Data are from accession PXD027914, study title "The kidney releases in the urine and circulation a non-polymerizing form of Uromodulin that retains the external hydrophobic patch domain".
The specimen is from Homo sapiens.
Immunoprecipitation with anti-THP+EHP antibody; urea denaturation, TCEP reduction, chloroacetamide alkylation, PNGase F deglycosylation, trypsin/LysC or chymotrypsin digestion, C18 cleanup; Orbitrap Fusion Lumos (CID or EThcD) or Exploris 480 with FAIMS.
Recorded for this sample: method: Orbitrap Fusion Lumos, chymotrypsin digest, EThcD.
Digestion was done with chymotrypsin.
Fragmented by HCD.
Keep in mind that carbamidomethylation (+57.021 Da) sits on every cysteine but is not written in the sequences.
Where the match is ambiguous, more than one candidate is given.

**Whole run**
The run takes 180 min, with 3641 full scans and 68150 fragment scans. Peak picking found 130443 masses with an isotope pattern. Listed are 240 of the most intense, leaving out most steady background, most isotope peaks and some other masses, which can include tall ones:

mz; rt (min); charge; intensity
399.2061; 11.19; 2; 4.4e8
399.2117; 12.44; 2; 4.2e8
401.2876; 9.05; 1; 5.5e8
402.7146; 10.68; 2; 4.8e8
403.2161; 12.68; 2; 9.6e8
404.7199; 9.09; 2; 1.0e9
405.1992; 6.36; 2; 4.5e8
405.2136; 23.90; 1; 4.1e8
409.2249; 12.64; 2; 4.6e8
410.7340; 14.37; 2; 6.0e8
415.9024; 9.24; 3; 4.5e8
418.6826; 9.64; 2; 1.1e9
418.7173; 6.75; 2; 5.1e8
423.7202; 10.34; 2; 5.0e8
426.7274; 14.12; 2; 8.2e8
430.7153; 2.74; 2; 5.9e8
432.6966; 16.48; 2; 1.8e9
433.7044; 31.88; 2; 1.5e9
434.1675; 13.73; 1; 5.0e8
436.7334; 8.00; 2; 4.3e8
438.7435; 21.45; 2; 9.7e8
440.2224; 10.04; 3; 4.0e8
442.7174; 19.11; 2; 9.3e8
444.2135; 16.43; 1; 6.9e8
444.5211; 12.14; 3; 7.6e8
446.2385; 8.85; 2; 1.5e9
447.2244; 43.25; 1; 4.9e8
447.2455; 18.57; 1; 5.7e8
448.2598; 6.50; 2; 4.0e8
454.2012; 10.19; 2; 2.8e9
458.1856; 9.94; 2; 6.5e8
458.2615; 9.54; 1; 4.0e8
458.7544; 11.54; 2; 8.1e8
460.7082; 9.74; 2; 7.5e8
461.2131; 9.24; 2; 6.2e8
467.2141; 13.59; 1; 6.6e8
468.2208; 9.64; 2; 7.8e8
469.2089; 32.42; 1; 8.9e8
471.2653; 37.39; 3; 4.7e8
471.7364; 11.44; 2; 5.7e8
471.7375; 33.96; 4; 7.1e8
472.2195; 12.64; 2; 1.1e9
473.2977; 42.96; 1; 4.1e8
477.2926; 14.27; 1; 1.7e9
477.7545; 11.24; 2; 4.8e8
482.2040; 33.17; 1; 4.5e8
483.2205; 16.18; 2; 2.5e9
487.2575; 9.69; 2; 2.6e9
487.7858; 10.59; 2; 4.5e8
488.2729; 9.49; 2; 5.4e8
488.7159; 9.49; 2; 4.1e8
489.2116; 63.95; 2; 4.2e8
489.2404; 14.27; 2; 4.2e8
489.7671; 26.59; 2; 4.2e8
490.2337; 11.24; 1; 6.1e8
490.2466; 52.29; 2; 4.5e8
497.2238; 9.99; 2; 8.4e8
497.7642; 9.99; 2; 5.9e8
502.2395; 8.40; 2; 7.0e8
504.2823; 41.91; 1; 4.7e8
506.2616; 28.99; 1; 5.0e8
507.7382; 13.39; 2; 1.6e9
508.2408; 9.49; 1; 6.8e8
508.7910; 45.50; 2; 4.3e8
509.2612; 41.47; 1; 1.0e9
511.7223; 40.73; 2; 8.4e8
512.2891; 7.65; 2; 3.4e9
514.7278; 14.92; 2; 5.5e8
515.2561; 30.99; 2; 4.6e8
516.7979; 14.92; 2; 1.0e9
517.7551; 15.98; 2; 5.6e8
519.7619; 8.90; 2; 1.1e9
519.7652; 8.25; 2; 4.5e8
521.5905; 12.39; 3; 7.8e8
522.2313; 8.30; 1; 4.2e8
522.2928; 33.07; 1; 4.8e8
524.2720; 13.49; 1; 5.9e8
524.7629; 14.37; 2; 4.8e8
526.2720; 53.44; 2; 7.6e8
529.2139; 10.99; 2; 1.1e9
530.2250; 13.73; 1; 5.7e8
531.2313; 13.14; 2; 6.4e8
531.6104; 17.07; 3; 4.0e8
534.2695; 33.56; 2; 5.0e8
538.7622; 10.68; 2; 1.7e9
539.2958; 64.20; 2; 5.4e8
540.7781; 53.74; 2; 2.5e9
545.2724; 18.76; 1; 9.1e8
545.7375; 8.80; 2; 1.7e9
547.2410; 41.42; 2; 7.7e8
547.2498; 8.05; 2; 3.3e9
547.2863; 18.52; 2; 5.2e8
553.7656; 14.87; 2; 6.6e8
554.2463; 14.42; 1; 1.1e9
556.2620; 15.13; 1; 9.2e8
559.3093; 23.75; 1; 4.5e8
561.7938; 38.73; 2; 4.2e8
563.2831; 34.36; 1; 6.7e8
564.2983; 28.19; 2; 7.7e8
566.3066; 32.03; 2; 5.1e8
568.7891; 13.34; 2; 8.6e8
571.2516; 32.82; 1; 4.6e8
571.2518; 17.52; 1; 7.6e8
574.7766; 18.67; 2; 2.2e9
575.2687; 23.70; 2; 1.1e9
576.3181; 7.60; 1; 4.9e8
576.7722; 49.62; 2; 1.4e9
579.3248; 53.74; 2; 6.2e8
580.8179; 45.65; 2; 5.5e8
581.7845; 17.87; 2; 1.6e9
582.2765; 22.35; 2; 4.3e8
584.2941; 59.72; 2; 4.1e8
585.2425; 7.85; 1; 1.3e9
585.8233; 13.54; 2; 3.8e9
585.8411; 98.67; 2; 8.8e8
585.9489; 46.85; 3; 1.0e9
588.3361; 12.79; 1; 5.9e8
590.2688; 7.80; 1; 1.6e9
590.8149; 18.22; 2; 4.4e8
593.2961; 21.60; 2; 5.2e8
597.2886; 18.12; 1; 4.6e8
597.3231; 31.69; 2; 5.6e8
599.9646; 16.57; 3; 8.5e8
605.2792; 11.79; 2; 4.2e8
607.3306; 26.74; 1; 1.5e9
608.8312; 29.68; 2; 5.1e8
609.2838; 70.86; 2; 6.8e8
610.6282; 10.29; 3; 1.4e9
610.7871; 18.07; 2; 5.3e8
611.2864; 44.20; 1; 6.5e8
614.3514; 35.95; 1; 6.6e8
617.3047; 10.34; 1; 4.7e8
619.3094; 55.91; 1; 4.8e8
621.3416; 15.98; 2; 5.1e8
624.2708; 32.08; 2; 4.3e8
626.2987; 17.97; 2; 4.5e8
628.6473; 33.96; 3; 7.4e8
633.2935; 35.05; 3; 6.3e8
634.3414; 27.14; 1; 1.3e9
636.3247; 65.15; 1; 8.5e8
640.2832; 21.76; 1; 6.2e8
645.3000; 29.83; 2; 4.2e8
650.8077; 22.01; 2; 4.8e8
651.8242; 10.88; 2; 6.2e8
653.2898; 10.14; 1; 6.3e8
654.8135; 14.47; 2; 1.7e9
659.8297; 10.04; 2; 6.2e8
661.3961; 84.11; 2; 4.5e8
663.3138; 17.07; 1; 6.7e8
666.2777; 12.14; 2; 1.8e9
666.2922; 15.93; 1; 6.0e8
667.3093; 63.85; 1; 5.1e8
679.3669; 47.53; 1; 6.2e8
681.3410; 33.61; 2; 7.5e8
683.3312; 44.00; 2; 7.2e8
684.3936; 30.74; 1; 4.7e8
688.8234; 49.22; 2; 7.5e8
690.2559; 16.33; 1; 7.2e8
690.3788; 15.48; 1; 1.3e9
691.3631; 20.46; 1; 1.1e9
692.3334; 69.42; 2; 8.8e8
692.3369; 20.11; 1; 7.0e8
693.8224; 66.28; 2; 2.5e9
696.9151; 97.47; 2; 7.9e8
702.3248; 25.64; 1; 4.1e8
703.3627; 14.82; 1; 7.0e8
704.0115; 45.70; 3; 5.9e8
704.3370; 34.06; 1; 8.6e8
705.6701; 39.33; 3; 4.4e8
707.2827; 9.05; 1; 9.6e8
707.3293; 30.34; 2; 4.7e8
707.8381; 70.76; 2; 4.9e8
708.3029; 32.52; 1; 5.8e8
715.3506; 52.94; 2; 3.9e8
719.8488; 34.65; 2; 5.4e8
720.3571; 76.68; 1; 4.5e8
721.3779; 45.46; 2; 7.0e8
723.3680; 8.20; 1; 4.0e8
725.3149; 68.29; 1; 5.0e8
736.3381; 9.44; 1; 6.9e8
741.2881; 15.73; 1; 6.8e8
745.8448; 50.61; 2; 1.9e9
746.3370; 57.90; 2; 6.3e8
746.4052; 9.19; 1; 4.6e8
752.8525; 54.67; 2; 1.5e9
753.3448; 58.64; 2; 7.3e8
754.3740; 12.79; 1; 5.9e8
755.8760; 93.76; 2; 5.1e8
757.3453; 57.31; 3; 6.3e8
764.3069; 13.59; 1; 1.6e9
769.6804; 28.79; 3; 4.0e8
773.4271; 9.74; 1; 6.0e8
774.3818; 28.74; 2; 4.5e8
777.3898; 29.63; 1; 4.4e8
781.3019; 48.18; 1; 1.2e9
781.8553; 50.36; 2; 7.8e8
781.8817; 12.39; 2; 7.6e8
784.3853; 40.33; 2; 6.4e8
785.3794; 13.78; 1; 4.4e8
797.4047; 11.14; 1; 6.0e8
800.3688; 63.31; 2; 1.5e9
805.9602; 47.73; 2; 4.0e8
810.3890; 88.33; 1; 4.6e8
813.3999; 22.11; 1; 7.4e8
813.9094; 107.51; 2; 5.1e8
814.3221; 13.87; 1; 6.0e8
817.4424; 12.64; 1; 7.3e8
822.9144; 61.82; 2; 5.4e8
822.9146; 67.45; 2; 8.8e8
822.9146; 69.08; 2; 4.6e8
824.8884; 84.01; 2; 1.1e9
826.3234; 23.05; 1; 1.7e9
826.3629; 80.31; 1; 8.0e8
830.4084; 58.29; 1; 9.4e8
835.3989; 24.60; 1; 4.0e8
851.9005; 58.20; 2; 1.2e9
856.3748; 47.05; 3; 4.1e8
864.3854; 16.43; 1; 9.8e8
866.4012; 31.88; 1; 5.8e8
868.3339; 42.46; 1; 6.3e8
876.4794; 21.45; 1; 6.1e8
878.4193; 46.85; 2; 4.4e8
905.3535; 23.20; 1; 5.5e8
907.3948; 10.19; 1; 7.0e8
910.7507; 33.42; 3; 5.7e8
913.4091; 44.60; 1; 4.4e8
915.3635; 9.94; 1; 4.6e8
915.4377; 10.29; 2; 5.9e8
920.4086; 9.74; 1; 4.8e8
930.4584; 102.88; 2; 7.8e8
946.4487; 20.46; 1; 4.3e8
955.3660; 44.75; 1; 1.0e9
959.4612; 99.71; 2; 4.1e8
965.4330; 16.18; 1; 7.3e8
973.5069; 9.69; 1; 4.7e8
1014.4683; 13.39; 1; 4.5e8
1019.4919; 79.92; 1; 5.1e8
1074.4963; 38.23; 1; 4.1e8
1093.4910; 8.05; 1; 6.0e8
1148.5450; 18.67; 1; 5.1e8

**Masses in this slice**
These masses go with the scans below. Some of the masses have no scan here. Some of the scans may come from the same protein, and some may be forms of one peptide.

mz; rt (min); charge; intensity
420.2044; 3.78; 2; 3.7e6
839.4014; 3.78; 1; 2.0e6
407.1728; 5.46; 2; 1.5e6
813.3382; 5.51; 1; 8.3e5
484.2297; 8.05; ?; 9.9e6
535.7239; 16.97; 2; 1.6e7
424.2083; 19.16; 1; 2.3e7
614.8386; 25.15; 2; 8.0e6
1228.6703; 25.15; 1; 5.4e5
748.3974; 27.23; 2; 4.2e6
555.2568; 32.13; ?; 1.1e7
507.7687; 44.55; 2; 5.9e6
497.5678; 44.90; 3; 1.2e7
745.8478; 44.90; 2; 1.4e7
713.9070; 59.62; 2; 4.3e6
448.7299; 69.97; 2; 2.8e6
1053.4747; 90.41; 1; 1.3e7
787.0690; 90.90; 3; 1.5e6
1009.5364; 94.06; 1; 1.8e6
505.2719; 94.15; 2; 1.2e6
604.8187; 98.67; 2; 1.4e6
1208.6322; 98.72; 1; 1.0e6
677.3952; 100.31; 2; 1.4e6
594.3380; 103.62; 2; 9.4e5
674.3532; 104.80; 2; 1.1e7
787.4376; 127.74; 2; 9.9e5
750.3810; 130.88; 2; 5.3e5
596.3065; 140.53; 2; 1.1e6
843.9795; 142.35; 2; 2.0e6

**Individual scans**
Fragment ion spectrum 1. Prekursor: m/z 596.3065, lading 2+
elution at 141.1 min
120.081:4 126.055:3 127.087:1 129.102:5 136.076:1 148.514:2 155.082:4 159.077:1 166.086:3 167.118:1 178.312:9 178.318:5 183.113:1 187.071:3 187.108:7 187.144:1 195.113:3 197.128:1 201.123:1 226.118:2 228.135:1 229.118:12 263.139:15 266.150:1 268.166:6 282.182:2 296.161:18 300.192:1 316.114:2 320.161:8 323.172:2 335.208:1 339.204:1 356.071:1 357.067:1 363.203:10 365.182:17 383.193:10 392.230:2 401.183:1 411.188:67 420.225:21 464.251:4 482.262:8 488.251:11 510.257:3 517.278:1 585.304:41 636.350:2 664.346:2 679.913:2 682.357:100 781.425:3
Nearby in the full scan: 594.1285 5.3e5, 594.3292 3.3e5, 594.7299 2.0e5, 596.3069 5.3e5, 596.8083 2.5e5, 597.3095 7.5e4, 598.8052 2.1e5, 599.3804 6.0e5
Likeliest peptide: [Gln->pyro-Glu]-QALDVPPPAGPF - 0.99
Source protein: Napsin-A (NAPSA, O96009)
Assigned peaks: 166.086 (y1), 263.139 (y2), 320.161 (y3), 488.251 (y5), 585.304 (y6), 682.357 (y7), 781.425 (y8), 296.161 (b3), 411.188 (b4), 510.257 (b5), 155.082 (a2), 268.166 (a3), 383.193 (a4), 482.262 (a5), 167.118 (int(PP-CO)), 195.113 (int(PP)), 197.128 (int(VP)), 201.123 (int(LD-CO)), 226.118 (int(PAG)), 229.118 (int(LD)), 266.150 (int(PPA)), 323.172 (int(PPAG)), 363.203 (int(PPPA)), 420.225 (int(PPPAG)), 517.278 (int(PPPAGP)), 120.081 (immonium F)

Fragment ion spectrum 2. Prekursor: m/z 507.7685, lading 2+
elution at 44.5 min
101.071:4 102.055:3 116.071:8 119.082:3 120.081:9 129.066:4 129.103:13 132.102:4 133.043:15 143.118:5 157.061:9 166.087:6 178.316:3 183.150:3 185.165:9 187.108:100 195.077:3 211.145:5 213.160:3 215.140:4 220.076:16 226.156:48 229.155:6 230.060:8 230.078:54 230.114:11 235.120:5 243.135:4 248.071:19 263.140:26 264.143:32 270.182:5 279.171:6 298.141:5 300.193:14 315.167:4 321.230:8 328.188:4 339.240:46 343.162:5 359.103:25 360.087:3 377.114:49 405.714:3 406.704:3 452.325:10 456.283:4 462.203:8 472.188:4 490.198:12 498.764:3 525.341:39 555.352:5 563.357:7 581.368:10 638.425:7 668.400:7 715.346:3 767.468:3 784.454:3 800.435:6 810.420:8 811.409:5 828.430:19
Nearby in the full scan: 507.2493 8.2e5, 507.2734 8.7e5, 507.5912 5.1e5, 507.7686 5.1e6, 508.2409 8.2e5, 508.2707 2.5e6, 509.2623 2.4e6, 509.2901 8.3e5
Likeliest peptide: CSEIPKLPA - 0.99
Source protein: Napsin-A (NAPSA, O96009)
Assigned peaks: 187.108 (y2), 300.193 (y3), 525.341 (y5), 638.425 (y6), 767.468 (y7), 248.071 (b2), 377.114 (b3), 490.198 (b4), 715.346 (b6), 828.430 (b7), 230.060 (b2-H2O), 359.103 (b3-H2O), 472.188 (b4-H2O), 810.420 (b7-H2O), 811.409 (b7-NH3), 405.714 (b7-H2O++), 133.043 (a1), 220.076 (a2), 462.203 (a4), 800.435 (a7), 498.764 (precursor-H2O++), 183.150 (int(IP-CO)), 211.145 (int(IP)), 215.140 (int(EI-CO)), 226.156 (int(PK)), 243.135 (int(EI)), 339.240 (int(IPK)), 452.325 (int(IPKL)), 102.055 (immonium E)

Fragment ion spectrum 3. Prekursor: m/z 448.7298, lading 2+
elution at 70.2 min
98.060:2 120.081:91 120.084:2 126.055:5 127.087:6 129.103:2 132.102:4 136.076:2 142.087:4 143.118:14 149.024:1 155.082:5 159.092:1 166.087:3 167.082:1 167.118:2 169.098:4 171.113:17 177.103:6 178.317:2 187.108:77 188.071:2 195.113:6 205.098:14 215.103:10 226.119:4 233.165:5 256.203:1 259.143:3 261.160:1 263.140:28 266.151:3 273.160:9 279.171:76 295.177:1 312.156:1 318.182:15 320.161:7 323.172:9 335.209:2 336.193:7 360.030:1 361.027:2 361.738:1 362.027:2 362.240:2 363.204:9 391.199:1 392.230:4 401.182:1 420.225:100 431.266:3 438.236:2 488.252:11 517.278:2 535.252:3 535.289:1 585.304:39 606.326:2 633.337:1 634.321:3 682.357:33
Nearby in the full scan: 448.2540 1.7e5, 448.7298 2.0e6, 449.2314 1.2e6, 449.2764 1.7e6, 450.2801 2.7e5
Against scan 1, this peptide measures about 295.15 Da lighter. The peaks in common include scan 1's y1, y2, y3, y5, y6 and y7. Moved by the same mass: that scan's b5 to 215.103 (b2 here).
Likeliest peptide: DVPPPAGPF - 0.99
Source protein: Napsin-A (NAPSA, O96009)
Assigned peaks: 166.087 (y1), 263.140 (y2), 320.161 (y3), 391.199 (y4), 488.252 (y5), 585.304 (y6), 682.357 (y7), 215.103 (b2), 312.156 (b3), 634.321 (b7), 187.108 (a2), 606.326 (a7), 127.087 (int(GP-CO)), 155.082 (int(GP)), 167.118 (int(PP-CO)), 169.098 (int(PA)), 195.113 (int(PP)), 226.119 (int(PAG)), 266.151 (int(PPA)), 323.172 (int(PPAG)), 363.204 (int(PPPA)), 420.225 (int(PPPAG)), 517.278 (int(PPPAGP)), 120.081 (immonium F)

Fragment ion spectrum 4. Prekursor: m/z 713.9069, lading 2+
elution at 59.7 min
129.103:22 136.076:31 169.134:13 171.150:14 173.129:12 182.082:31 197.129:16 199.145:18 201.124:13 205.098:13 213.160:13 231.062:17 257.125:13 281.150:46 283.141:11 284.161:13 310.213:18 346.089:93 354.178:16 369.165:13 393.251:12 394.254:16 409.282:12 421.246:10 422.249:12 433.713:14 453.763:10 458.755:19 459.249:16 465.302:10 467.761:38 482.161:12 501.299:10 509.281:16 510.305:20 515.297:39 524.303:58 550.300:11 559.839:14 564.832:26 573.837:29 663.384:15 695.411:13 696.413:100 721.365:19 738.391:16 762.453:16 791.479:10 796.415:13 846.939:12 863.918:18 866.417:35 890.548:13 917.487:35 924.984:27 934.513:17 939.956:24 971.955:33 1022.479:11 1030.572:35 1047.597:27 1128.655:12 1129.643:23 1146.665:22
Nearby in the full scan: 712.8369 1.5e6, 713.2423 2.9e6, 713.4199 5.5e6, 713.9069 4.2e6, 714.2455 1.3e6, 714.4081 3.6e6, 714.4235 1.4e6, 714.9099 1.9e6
Likeliest peptide: QQKPGQAPVLVVY - 0.99
Source protein: Immunoglobulin lambda variable 3-21 (IGLV3-21, P80748)
Assigned peaks: 182.082 (y1), 281.150 (y2), 257.125 (b2), 738.391 (b7), 934.513 (b9), 467.761 (b9++), 1047.597 (b10), 524.303 (b10++), 1146.665 (b11), 573.837 (b11++), 721.365 (b7-NH3), 917.487 (b9-NH3), 458.755 (b9-H2O++), 459.249 (b9-NH3++), 1030.572 (b10-NH3), 515.297 (b10-H2O++), 1128.655 (b11-H2O), 1129.643 (b11-NH3), 564.832 (b11-H2O++), 283.141 (int(PGQ)), 310.213 (int(PVL)), 354.178 (int(PGQA)), 409.282 (int(PVLV)), 550.300 (int(PGQAPV)), 136.076 (immonium Y)

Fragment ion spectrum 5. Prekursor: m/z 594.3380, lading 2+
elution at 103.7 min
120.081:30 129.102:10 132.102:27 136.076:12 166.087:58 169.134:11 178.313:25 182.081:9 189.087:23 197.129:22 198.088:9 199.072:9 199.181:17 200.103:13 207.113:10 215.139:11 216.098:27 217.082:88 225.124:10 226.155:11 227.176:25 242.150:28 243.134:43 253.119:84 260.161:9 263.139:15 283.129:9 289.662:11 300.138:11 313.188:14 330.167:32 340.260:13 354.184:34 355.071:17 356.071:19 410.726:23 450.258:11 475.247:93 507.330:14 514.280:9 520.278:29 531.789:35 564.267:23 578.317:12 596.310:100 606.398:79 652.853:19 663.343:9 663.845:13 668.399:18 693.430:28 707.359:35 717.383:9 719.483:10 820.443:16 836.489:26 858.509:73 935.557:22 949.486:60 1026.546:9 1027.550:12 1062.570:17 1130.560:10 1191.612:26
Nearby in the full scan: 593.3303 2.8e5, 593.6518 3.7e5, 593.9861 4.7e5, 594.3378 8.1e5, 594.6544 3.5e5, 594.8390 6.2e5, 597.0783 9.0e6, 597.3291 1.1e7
Likeliest peptide: SEIPKLPAVSF - 0.99
Source protein: Napsin-A (NAPSA, O96009)
Assigned peaks: 166.087 (y1), 253.119 (y2), 520.278 (y5), 858.509 (y8), 217.082 (b2), 330.167 (b3), 668.399 (b6), 836.489 (b8), 935.557 (b9), 199.072 (b2-H2O), 189.087 (a2), 507.330 (int(PKLPA)), 606.398 (int(PKLPAV)), 120.081 (immonium F)

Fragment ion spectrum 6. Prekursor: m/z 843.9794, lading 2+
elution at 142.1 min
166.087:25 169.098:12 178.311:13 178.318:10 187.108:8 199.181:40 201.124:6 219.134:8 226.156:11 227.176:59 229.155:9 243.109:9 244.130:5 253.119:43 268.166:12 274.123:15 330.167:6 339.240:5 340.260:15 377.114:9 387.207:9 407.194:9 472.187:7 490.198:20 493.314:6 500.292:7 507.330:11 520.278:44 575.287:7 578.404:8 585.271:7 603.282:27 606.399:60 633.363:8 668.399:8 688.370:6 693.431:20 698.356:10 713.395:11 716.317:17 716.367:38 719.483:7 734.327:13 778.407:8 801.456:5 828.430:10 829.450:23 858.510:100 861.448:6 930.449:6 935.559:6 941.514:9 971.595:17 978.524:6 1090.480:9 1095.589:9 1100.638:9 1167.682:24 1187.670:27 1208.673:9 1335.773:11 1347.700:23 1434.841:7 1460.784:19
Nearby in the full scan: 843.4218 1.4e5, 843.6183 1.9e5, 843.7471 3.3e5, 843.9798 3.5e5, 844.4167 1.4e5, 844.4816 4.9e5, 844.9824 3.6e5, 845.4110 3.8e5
Against scan 5, this peptide measures about 499.28 Da heavier. The peaks in common include that scan's y1, y2, y5 and y8. Shifted by that mass: that scan's b2 to 716.367 (b6 here), b3 to 829.450 (b7 here), b6 to 1167.682 (b10 here), b8 to 1335.773 (b12 here), b9 to 1434.841 (b13 here).
Likeliest peptide: IILCSEIPKLPAVSF - 0.99
Source protein: Napsin-A (NAPSA, O96009)
Assigned peaks: 166.087 (y1), 253.119 (y2), 520.278 (y5), 633.363 (y6), 858.510 (y8), 971.595 (y9), 1100.638 (y10), 1187.670 (y11), 1347.700 (y12), 1460.784 (y13), 227.176 (b2), 340.260 (b3), 500.292 (b4), 716.367 (b6), 829.450 (b7), 1167.682 (b10), 1335.773 (b12), 1434.841 (b13), 698.356 (b6-H2O), 199.181 (a2), 688.370 (a6), 801.456 (a7), 169.098 (int(PA)), 187.108 (int(VS)), 226.156 (int(PK)), 268.166 (int(PAV)), 274.123 (int(LC)), 330.167 (int(SEI)), 339.240 (int(IPK)), 377.114 (int(CSE)), 387.207 (int(ILC)), 490.198 (int(LCSE)), 507.330 (int(PKLPA)), 606.399 (int(PKLPAV))

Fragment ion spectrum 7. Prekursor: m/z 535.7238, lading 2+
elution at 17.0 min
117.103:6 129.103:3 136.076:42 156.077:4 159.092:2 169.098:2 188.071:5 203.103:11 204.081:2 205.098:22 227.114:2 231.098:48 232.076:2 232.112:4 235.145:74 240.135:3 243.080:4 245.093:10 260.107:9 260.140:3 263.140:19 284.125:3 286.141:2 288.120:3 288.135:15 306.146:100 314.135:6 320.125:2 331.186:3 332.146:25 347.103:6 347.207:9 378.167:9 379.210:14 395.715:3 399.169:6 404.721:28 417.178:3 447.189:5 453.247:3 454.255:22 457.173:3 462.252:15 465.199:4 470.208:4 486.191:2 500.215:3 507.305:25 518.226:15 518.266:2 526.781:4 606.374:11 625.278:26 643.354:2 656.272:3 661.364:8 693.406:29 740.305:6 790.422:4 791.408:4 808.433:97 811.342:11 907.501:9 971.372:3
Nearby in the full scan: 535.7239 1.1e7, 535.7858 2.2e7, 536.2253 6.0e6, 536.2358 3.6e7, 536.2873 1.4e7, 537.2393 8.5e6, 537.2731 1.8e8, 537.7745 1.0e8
Likeliest peptide: unknown
Some peaks fit a peptide that may have been co-isolated: YVDSVKGRF, charge 2, m/z 535.79; its peaks: 263.140 (b2), 378.167 (b3), 379.210 (y3), 465.199 (b4), 507.305 (y4), 606.374 (y5), 693.406 (y6), 808.433 (y7), 907.501 (y8)

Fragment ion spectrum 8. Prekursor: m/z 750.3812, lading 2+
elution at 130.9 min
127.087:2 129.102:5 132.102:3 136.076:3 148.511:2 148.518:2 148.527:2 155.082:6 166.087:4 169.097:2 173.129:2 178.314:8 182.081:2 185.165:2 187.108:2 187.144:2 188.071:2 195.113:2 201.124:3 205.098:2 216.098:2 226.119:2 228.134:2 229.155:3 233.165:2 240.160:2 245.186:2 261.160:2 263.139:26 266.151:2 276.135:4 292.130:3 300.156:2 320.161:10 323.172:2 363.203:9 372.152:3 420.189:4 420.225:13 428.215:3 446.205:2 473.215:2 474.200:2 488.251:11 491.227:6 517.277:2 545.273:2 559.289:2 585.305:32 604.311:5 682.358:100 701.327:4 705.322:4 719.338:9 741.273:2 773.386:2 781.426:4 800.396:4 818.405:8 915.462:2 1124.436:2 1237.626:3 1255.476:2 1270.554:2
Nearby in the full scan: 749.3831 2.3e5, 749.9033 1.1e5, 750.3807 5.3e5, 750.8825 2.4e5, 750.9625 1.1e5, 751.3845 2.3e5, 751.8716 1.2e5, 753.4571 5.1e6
Compared with scan 3, this peptide measures about 603.30 Da heavier. The peaks in common include scan 3's y1, y2, y3, y5, y6 and y7. Moved by the same mass: scan 3's b2 to 818.405 (b8 here), b3 to 915.462 (b9 here), b7 to 1237.626 (b13 here).
Likeliest peptide: SGFQALDVPPPAGPF - 0.99
Source protein: Napsin-A (NAPSA, O96009)
Assigned peaks: 166.087 (y1), 263.139 (y2), 320.161 (y3), 488.251 (y5), 585.305 (y6), 682.358 (y7), 781.426 (y8), 292.130 (b3), 420.189 (b4), 491.227 (b5), 604.311 (b6), 719.338 (b7), 818.405 (b8), 915.462 (b9), 1237.626 (b13), 473.215 (b5-H2O), 474.200 (b5-NH3), 701.327 (b7-H2O), 800.396 (b8-H2O), 127.087 (int(GP-CO)), 155.082 (int(GP)), 169.097 (int(PA)), 195.113 (int(PP)), 205.098 (int(GF)), 226.119 (int(PAG)), 266.151 (int(PPA)), 276.135 (int(FQ)), 300.156 (int(ALD)), 323.172 (int(PPAG)), 363.203 (int(PPPA)), 420.225 (int(PPPAG)), 428.215 (int(QALD)), 517.277 (int(PPPAGP))

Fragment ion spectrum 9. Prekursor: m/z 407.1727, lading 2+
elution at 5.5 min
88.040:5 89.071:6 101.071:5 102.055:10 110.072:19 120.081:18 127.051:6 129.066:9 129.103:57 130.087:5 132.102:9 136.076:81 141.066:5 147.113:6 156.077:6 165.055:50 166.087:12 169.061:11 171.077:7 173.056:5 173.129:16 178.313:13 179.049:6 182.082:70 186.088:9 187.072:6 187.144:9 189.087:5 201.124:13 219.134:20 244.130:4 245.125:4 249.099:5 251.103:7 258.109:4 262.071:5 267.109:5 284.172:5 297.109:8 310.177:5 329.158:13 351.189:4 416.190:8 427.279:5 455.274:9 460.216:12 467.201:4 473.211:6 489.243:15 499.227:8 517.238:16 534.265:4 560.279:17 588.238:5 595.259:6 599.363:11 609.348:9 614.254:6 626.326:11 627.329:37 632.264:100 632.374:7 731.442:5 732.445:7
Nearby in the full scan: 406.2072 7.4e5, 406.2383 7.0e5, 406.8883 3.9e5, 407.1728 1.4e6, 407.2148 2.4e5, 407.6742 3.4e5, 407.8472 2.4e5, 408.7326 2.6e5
Likeliest peptide: GDRSTDY - 0.99
Source protein: Lysozyme C (LYZ, P61626)
Assigned peaks: 182.082 (y1), 297.109 (y2), 173.056 (b2), 329.158 (b3), 416.190 (b4), 517.238 (b5), 632.264 (b6), 499.227 (b5-H2O), 614.254 (b6-H2O), 489.243 (a5), 460.216 (int(DRST)), 88.040 (immonium D), 136.076 (immonium Y)

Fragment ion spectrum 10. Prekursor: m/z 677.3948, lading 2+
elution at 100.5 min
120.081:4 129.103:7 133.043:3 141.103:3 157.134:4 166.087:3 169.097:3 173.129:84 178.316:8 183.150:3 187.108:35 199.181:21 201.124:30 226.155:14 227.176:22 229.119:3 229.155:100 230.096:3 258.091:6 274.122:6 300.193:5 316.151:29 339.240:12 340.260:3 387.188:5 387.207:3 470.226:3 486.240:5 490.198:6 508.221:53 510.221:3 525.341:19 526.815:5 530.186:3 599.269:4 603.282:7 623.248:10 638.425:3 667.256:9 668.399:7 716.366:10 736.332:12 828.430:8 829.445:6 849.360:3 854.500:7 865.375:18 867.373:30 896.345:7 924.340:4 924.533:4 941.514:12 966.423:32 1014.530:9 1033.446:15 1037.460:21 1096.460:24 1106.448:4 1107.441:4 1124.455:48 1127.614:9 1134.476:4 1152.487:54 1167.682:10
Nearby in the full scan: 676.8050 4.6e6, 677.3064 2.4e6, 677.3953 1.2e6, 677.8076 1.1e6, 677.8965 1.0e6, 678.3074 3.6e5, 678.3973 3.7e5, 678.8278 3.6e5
Against scan 6, the neutral mass is about 333.17 Da lighter. Shared peaks include that scan's b2, b3, b6, b7 and b10. Shifted by that mass: that scan's y5 to 187.108 (y2 here), y6 to 300.193 (y3 here), y8 to 525.341 (y5 here), y9 to 638.425 (y6 here), y11 to 854.500 (y8 here).
Likeliest peptide: IILCSEIPKLPA - 0.99
Source protein: Napsin-A (NAPSA, O96009)
Assigned peaks: 187.108 (y2), 300.193 (y3), 525.341 (y5), 638.425 (y6), 854.500 (y8), 1014.530 (y9), 1127.614 (y10), 227.176 (b2), 340.260 (b3), 716.366 (b6), 829.445 (b7), 1167.682 (b10), 169.097 (y2-H2O), 199.181 (a2), 133.043 (immonium C(cam))

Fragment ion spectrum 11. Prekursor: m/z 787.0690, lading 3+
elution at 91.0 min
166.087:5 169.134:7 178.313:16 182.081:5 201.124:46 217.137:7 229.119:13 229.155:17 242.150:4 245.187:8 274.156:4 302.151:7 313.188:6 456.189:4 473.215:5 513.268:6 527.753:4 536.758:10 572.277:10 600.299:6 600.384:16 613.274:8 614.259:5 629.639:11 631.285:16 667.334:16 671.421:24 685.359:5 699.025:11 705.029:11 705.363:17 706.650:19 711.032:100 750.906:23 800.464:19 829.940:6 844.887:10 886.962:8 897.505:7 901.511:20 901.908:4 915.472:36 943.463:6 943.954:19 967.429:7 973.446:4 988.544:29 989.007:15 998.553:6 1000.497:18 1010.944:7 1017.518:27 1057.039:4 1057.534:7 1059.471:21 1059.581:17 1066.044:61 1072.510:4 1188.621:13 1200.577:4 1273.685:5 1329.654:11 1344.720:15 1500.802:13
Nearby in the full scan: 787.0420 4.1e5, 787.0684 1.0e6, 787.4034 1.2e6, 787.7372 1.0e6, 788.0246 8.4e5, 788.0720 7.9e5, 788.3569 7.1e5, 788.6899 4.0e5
Likeliest peptide: DLPGFGNSAPSKEASTEAGRAALL - 0.99
Source protein: Protein ABHD14A (ABHD14A, Q9BUJ0)
Assigned peaks: 245.187 (y2), 600.384 (y6), 671.421 (y7), 800.464 (y8), 901.511 (y9), 988.544 (y10), 1059.581 (y11), 1188.621 (y12), 1500.802 (y15), 750.906 (y15++), 829.940 (y17++), 886.962 (y18++), 915.472 (y19++), 989.007 (y20++), 1017.518 (y21++), 1066.044 (y22++), 711.032 (y22+++), 229.119 (b2), 844.887 (b17++), 1057.039 (y22-H2O++), 1057.534 (y22-NH3++), 201.124 (a2), 302.151 (int(PGF)), 313.188 (int(PSK)), 473.215 (int(PGFGN)), 513.268 (int(PSKEA)), 600.299 (int(PSKEAS))

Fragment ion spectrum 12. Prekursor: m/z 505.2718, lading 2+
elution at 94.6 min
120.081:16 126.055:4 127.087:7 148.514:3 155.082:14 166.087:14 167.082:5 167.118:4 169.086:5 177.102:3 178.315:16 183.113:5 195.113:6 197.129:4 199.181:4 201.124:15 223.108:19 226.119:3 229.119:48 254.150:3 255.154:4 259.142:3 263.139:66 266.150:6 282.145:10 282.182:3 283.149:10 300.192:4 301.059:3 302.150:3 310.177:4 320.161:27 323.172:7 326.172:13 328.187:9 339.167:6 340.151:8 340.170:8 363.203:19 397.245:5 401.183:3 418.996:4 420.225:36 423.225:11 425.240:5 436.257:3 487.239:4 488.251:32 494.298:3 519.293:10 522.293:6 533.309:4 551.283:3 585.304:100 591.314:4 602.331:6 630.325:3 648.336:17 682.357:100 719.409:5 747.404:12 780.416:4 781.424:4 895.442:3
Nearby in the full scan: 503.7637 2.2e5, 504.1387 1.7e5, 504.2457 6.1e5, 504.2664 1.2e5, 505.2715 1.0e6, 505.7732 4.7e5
Relative to scan 3, the neutral mass is about 113.08 Da heavier. Shared peaks include scan 3's y1, y2, y3, y5, y6 and y7. Shifted by that mass: that scan's b2 to 328.187 (b3 here), b3 to 425.240 (b4 here), b7 to 747.404 (b8 here).
Likeliest peptide: LDVPPPAGPF - 0.99
Source protein: Napsin-A (NAPSA, O96009)
Assigned peaks: 166.087 (y1), 263.139 (y2), 320.161 (y3), 488.251 (y5), 585.304 (y6), 682.357 (y7), 781.424 (y8), 229.119 (b2), 328.187 (b3), 425.240 (b4), 522.293 (b5), 747.404 (b8), 302.150 (y3-H2O), 310.177 (b3-H2O), 201.124 (a2), 300.192 (a3), 397.245 (a4), 494.298 (a5), 719.409 (a8), 127.087 (int(GP-CO)), 155.082 (int(GP)), 167.118 (int(PP-CO)), 195.113 (int(PP)), 197.129 (int(VP)), 226.119 (int(PAG)), 266.150 (int(PPA)), 323.172 (int(PPAG)), 363.203 (int(PPPA)), 420.225 (int(PPPAG)), 120.081 (immonium F)

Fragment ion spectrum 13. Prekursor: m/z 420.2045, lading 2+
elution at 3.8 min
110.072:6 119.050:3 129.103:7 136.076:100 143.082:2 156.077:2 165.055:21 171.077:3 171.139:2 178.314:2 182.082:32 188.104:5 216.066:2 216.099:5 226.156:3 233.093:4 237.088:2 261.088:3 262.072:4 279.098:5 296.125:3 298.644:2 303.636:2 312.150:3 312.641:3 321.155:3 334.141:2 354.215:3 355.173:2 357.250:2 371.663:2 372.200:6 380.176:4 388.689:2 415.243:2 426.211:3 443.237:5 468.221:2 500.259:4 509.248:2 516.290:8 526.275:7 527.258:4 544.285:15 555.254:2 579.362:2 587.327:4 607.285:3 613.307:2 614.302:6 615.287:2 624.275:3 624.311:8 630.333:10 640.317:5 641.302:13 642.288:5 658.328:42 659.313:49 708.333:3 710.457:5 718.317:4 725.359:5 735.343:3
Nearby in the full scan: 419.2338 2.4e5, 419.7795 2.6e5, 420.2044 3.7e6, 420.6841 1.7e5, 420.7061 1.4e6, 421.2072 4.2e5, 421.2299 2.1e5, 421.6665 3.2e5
Likeliest peptide: NTRATNY - 0.99
Source protein: Lysozyme C (LYZ, P61626)
Assigned peaks: 182.082 (y1), 296.125 (y2), 624.311 (y5), 725.359 (y6), 216.099 (b2), 372.200 (b3), 443.237 (b4), 544.285 (b5), 658.328 (b6), 279.098 (y2-NH3), 607.285 (y5-NH3), 708.333 (y6-NH3), 355.173 (b3-NH3), 426.211 (b4-NH3), 526.275 (b5-H2O), 527.258 (b5-NH3), 640.317 (b6-H2O), 641.302 (b6-NH3), 321.155 (b6-NH3++), 188.104 (a2), 415.243 (a4), 516.290 (a5), 630.333 (a6), 136.076 (immonium Y)

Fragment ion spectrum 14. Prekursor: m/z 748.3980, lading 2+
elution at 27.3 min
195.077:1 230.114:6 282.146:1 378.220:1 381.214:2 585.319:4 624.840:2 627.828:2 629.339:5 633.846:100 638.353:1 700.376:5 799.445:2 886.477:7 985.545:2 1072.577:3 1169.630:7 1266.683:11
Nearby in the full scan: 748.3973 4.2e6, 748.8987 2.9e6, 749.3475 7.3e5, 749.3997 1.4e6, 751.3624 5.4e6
Likeliest peptide: TQPPSVSVAPGQTAR - 0.99
Source protein: Immunoglobulin lambda variable 3-21 (IGLV3-21, P80748)
Assigned peaks: 629.339 (y6), 700.376 (y7), 799.445 (y8), 886.477 (y9), 985.545 (y10), 1072.577 (y11), 1169.630 (y12), 585.319 (y12++), 1266.683 (y13), 633.846 (y13++), 230.114 (b2), 624.840 (y13-H2O++), 282.146 (int(PPS)), 381.214 (int(PPSV))

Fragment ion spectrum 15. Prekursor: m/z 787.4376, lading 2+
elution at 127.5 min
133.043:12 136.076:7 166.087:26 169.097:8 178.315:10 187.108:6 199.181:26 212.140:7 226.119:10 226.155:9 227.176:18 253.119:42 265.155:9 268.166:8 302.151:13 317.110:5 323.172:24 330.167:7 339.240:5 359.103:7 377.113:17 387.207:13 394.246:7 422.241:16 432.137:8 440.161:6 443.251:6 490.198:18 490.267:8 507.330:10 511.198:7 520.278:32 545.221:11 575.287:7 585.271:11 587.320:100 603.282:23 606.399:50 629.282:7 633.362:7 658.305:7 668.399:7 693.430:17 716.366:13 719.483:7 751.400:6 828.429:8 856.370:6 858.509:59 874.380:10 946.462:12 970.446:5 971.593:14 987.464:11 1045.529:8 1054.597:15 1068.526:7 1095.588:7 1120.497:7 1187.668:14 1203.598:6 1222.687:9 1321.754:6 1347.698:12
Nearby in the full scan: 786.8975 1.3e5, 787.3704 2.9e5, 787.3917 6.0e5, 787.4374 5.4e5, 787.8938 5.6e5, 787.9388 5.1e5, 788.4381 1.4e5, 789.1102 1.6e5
Relative to scan 6, this peptide measures about 113.08 Da lighter. Shared peaks include that scan's y1, y2, y5, y6, y8, y9, y11 and y12. Shifted by that mass: that scan's b4 to 387.207 (b3 here), b6 to 603.282 (b5 here), b7 to 716.366 (b6 here), b10 to 1054.597 (b9 here), b12 to 1222.687 (b11 here).
Likeliest peptide: ILCSEIPKLPAVSF - 0.99
Source protein: Napsin-A (NAPSA, O96009)
Assigned peaks: 166.087 (y1), 253.119 (y2), 520.278 (y5), 633.362 (y6), 858.509 (y8), 971.593 (y9), 1187.668 (y11), 1347.698 (y12), 227.176 (b2), 387.207 (b3), 603.282 (b5), 716.366 (b6), 1054.597 (b9), 1222.687 (b11), 1321.754 (b12), 585.271 (b5-H2O), 199.181 (a2), 575.287 (a5), 268.166 (int(PAV)), 330.167 (int(SEI)), 339.240 (int(IPK)), 359.103 (int(CSE-H2O)), 377.113 (int(CSE)), 490.198 (int(LCSE)), 507.330 (int(PKLPA)), 606.399 (int(PKLPAV)), 133.043 (immonium C(cam))

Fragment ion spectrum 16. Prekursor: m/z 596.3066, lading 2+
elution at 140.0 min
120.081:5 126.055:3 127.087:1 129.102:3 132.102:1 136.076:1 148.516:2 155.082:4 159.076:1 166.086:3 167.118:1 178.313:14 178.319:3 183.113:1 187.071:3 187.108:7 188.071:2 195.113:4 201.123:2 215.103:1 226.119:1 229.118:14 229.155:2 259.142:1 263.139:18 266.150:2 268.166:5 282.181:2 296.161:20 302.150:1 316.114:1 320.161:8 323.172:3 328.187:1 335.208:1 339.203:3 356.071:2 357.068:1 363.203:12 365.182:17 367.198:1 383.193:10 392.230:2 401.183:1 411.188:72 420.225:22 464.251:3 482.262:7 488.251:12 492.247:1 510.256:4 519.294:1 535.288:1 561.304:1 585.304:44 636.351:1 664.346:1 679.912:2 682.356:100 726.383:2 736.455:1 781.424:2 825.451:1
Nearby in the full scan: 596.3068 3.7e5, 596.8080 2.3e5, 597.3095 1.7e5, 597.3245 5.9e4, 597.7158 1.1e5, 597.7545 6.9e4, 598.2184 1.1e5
Same precursor as scan 1. Recurring here: that scan's b5, y1, y2, y3, y5, y6, y7 and y8.
Likeliest peptide: [Gln->pyro-Glu]-QALDVPPPAGPF - 0.99
Source protein: Napsin-A (NAPSA, O96009)
Assigned peaks: 166.086 (y1), 263.139 (y2), 320.161 (y3), 488.251 (y5), 585.304 (y6), 682.356 (y7), 781.424 (y8), 296.161 (b3), 411.188 (b4), 510.256 (b5), 302.150 (y3-H2O), 492.247 (b5-H2O), 155.082 (a2), 268.166 (a3), 383.193 (a4), 482.262 (a5), 167.118 (int(PP-CO)), 187.108 (int(DV-CO)), 195.113 (int(PP)), 201.123 (int(LD-CO)), 215.103 (int(DV)), 226.119 (int(PAG)), 229.118 (int(LD)), 266.150 (int(PPA)), 323.172 (int(PPAG)), 328.187 (int(LDV)), 363.203 (int(PPPA)), 420.225 (int(PPPAG)), 120.081 (immonium F)

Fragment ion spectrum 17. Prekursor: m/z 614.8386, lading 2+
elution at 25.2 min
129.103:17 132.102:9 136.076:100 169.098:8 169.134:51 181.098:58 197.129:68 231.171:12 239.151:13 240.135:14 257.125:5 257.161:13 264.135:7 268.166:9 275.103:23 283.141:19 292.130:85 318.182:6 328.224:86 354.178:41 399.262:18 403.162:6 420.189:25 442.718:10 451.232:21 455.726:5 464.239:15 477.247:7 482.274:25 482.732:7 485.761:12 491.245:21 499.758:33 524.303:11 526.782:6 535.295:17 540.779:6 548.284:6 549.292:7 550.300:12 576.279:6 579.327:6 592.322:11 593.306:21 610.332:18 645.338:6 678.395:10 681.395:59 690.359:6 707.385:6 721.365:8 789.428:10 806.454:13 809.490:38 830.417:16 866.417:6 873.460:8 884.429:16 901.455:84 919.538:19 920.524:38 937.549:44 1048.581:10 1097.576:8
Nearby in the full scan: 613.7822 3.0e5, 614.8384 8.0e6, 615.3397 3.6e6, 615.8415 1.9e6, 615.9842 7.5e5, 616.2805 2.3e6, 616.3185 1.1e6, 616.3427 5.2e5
Likeliest peptide: YQQKPGQAPVL - 0.99
Source protein: Immunoglobulin lambda variable 3-21 (IGLV3-21, P80748) (or a close relative)
Assigned peaks: 132.102 (y1), 231.171 (y2), 328.224 (y3), 399.262 (y4), 681.395 (y7), 809.490 (y8), 937.549 (y9), 292.130 (b2), 420.189 (b3), 548.284 (b4), 645.338 (b5), 830.417 (b7), 901.455 (b8), 451.232 (b8++), 499.758 (b9++), 1097.576 (b10), 549.292 (b10++), 920.524 (y9-NH3), 1048.581 (y10-NH3), 275.103 (b2-NH3), 403.162 (b3-NH3), 884.429 (b8-NH3), 442.718 (b8-NH3++), 491.245 (b9-NH3++), 540.779 (b10-NH3++), 264.135 (a2), 873.460 (a8), 169.098 (int(AP)), 169.134 (int(PV-CO)), 197.129 (int(PV)), 257.125 (int(QQ)), 257.161 (int(QK)), 268.166 (int(APV)), 283.141 (int(PGQ)), 354.178 (int(PGQA)), 482.274 (int(QQKP)), 550.300 (int(PGQAPV)), 136.076 (immonium Y)

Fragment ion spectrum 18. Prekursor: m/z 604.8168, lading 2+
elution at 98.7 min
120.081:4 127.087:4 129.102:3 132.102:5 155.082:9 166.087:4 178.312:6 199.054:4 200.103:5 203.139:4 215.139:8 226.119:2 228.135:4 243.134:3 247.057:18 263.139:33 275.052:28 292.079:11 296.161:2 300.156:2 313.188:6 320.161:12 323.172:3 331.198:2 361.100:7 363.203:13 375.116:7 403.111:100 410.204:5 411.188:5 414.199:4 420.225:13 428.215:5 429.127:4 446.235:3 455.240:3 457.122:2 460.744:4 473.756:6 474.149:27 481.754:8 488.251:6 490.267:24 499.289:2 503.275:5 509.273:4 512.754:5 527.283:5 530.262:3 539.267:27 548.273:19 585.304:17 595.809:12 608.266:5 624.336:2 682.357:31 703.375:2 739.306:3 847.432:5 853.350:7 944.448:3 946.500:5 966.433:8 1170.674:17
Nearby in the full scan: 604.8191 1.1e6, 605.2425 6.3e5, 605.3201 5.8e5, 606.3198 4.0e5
Against scan 16, this peptide measures about 17.02 Da heavier. Shared peaks include scan 16's y1, y2, y3, y5, y6 and y7. Shifted by that mass: scan 16's b3 to 313.188, b4 to 428.215, b5 to 527.283.
Likeliest peptide: QALDVPPPAGPF - 0.99
Source protein: Napsin-A (NAPSA, O96009)
Assigned peaks: 166.087 (y1), 263.139 (y2), 320.161 (y3), 488.251 (y5), 585.304 (y6), 682.357 (y7), 200.103 (b2), 313.188 (b3), 428.215 (b4), 527.283 (b5), 624.336 (b6), 946.500 (b10), 296.161 (b3-NH3), 410.204 (b4-H2O), 411.188 (b4-NH3), 509.273 (b5-H2O), 703.375 (b7-H2O), 499.289 (a5), 595.809 (precursor-H2O++), 226.119 (int(PAG)), 300.156 (int(ALD)), 323.172 (int(PPAG)), 363.203 (int(PPPA)), 420.225 (int(PPPAG)), 120.081 (immonium F)

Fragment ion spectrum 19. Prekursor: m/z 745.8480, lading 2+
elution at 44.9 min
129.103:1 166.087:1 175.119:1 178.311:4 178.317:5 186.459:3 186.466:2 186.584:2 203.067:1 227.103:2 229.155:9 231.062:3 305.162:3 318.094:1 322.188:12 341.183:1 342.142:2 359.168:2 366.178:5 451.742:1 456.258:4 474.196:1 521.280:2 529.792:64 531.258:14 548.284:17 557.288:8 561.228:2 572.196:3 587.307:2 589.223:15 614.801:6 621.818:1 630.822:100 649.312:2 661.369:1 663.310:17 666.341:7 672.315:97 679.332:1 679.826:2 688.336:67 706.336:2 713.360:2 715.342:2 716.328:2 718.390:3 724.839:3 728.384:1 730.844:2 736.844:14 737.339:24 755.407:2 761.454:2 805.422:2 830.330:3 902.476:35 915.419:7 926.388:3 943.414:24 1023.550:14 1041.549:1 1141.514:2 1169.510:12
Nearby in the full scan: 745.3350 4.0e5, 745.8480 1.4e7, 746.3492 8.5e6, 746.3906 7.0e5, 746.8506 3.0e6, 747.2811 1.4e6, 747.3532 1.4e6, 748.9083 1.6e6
Likeliest peptide: DDSDRPSGIPERF - 0.99
Source protein: Immunoglobulin lambda variable 3-21 (IGLV3-21, P80748)
Assigned peaks: 166.087 (y1), 322.188 (y2), 548.284 (y4), 661.369 (y5), 718.390 (y6), 805.422 (y7), 902.476 (y8), 451.742 (y8++), 529.792 (y9++), 587.307 (y10++), 630.822 (y11++), 688.336 (y12++), 231.062 (b2), 318.094 (b3), 589.223 (b5), 830.330 (b8), 943.414 (b9), 1169.510 (b11), 663.310 (b12++), 305.162 (y2-NH3), 531.258 (y4-NH3), 1041.549 (y9-NH3), 521.280 (y9-NH3++), 621.818 (y11-H2O++), 679.332 (y12-H2O++), 679.826 (y12-NH3++), 572.196 (b5-NH3), 926.388 (b9-NH3), 203.067 (a2), 561.228 (a5), 915.419 (a9), 1141.514 (a11), 736.844 (precursor-H2O++), 737.339 (precursor-NH3++), 227.103 (int(PE)), 359.168 (int(SDR)), 474.196 (int(DSDR))

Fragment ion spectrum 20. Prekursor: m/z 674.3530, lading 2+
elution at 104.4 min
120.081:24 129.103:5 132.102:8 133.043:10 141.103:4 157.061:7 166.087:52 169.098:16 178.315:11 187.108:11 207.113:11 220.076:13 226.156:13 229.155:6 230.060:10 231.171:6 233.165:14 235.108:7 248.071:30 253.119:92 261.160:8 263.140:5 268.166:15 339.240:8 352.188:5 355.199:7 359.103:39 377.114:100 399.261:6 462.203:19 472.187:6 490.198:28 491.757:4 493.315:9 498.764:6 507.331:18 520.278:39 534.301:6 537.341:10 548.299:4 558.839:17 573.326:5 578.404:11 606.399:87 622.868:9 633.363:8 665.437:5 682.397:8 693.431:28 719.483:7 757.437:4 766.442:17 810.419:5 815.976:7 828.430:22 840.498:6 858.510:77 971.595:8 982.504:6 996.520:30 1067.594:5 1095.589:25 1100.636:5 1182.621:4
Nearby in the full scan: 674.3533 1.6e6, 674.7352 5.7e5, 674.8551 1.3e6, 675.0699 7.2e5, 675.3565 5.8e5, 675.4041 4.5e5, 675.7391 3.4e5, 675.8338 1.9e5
Compared with scan 5, this peptide measures about 160.03 Da heavier. Shared peaks include that scan's y1, y2, y5 and y8. Moved by the same mass: scan 5's b2 to 377.114 (b3 here), b3 to 490.198 (b4 here), b6 to 828.430 (b7 here), b8 to 996.520 (b9 here), b9 to 1095.589 (b10 here).
Likeliest peptide: CSEIPKLPAVSF - 0.99
Source protein: Napsin-A (NAPSA, O96009)
Assigned peaks: 166.087 (y1), 253.119 (y2), 352.188 (y3), 520.278 (y5), 633.363 (y6), 858.510 (y8), 971.595 (y9), 1100.636 (y10), 248.071 (b2), 377.114 (b3), 490.198 (b4), 828.430 (b7), 996.520 (b9), 498.764 (b9++), 1095.589 (b10), 548.299 (b10++), 1182.621 (b11), 235.108 (y2-H2O), 840.498 (y8-H2O), 230.060 (b2-H2O), 359.103 (b3-H2O), 472.187 (b4-H2O), 810.419 (b7-H2O), 133.043 (a1), 220.076 (a2), 462.203 (a4), 1067.594 (a10), 141.103 (int(PA-CO)), 169.098 (int(PA)), 187.108 (int(VS)), 226.156 (int(PK)), 268.166 (int(PAV)), 339.240 (int(IPK)), 355.199 (int(PAVS)), 507.331 (int(PKLPA)), 606.399 (int(PKLPAV)), 120.081 (immonium F)

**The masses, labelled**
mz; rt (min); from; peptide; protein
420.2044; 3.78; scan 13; NTRATNY; LYZ
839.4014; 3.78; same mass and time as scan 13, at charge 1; NTRATNY; LYZ
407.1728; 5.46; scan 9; GDRSTDY; LYZ
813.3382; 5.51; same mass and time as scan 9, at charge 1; GDRSTDY; LYZ
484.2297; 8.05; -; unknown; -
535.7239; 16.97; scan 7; unknown; -
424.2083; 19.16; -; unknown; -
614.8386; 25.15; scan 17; YQQKPGQAPVL; IGLV3-21 (or a close relative)
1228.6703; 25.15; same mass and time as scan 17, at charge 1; YQQKPGQAPVL; IGLV3-21 (or a close relative)
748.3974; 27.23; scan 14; TQPPSVSVAPGQTAR; IGLV3-21
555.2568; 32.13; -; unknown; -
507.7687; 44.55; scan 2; CSEIPKLPA; NAPSA
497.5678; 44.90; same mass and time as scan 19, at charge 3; DDSDRPSGIPERF; IGLV3-21
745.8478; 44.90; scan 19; DDSDRPSGIPERF; IGLV3-21
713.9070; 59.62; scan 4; QQKPGQAPVLVVY; IGLV3-21
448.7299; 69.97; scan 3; DVPPPAGPF; NAPSA
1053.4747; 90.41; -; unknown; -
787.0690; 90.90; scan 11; DLPGFGNSAPSKEASTEAGRAALL; ABHD14A
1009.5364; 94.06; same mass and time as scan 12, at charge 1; LDVPPPAGPF; NAPSA
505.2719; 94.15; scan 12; LDVPPPAGPF; NAPSA
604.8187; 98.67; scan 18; QALDVPPPAGPF; NAPSA
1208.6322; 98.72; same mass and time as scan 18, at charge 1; QALDVPPPAGPF; NAPSA
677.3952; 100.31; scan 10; IILCSEIPKLPA; NAPSA
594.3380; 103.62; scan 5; SEIPKLPAVSF; NAPSA
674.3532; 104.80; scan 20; CSEIPKLPAVSF; NAPSA
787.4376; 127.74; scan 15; ILCSEIPKLPAVSF; NAPSA
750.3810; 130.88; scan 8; SGFQALDVPPPAGPF; NAPSA
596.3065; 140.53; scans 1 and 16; [Gln->pyro-Glu]-QALDVPPPAGPF; NAPSA
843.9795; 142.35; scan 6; IILCSEIPKLPAVSF; NAPSA

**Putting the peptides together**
- Scans 1, 2, 3, 5, 6, 8, 10, 12, 15, 16, 18 and 20: 10 peptides of Napsin-A (NAPSA, O96009). These scans cover residues 314-328 and 356-370 of its 420 residues.
- Scans 4, 14, 17 and 19: 4 peptides of Immunoglobulin lambda variable 3-21 (IGLV3-21, P80748). These scans cover residues 24-38 and 54-80 of its 117 residues. 1 of the peptides could also come from a close relative.
- Scans 9 and 13: 2 peptides of Lysozyme C (LYZ, P61626). These scans cover residues 57-63 and 66-72 of its 148 residues.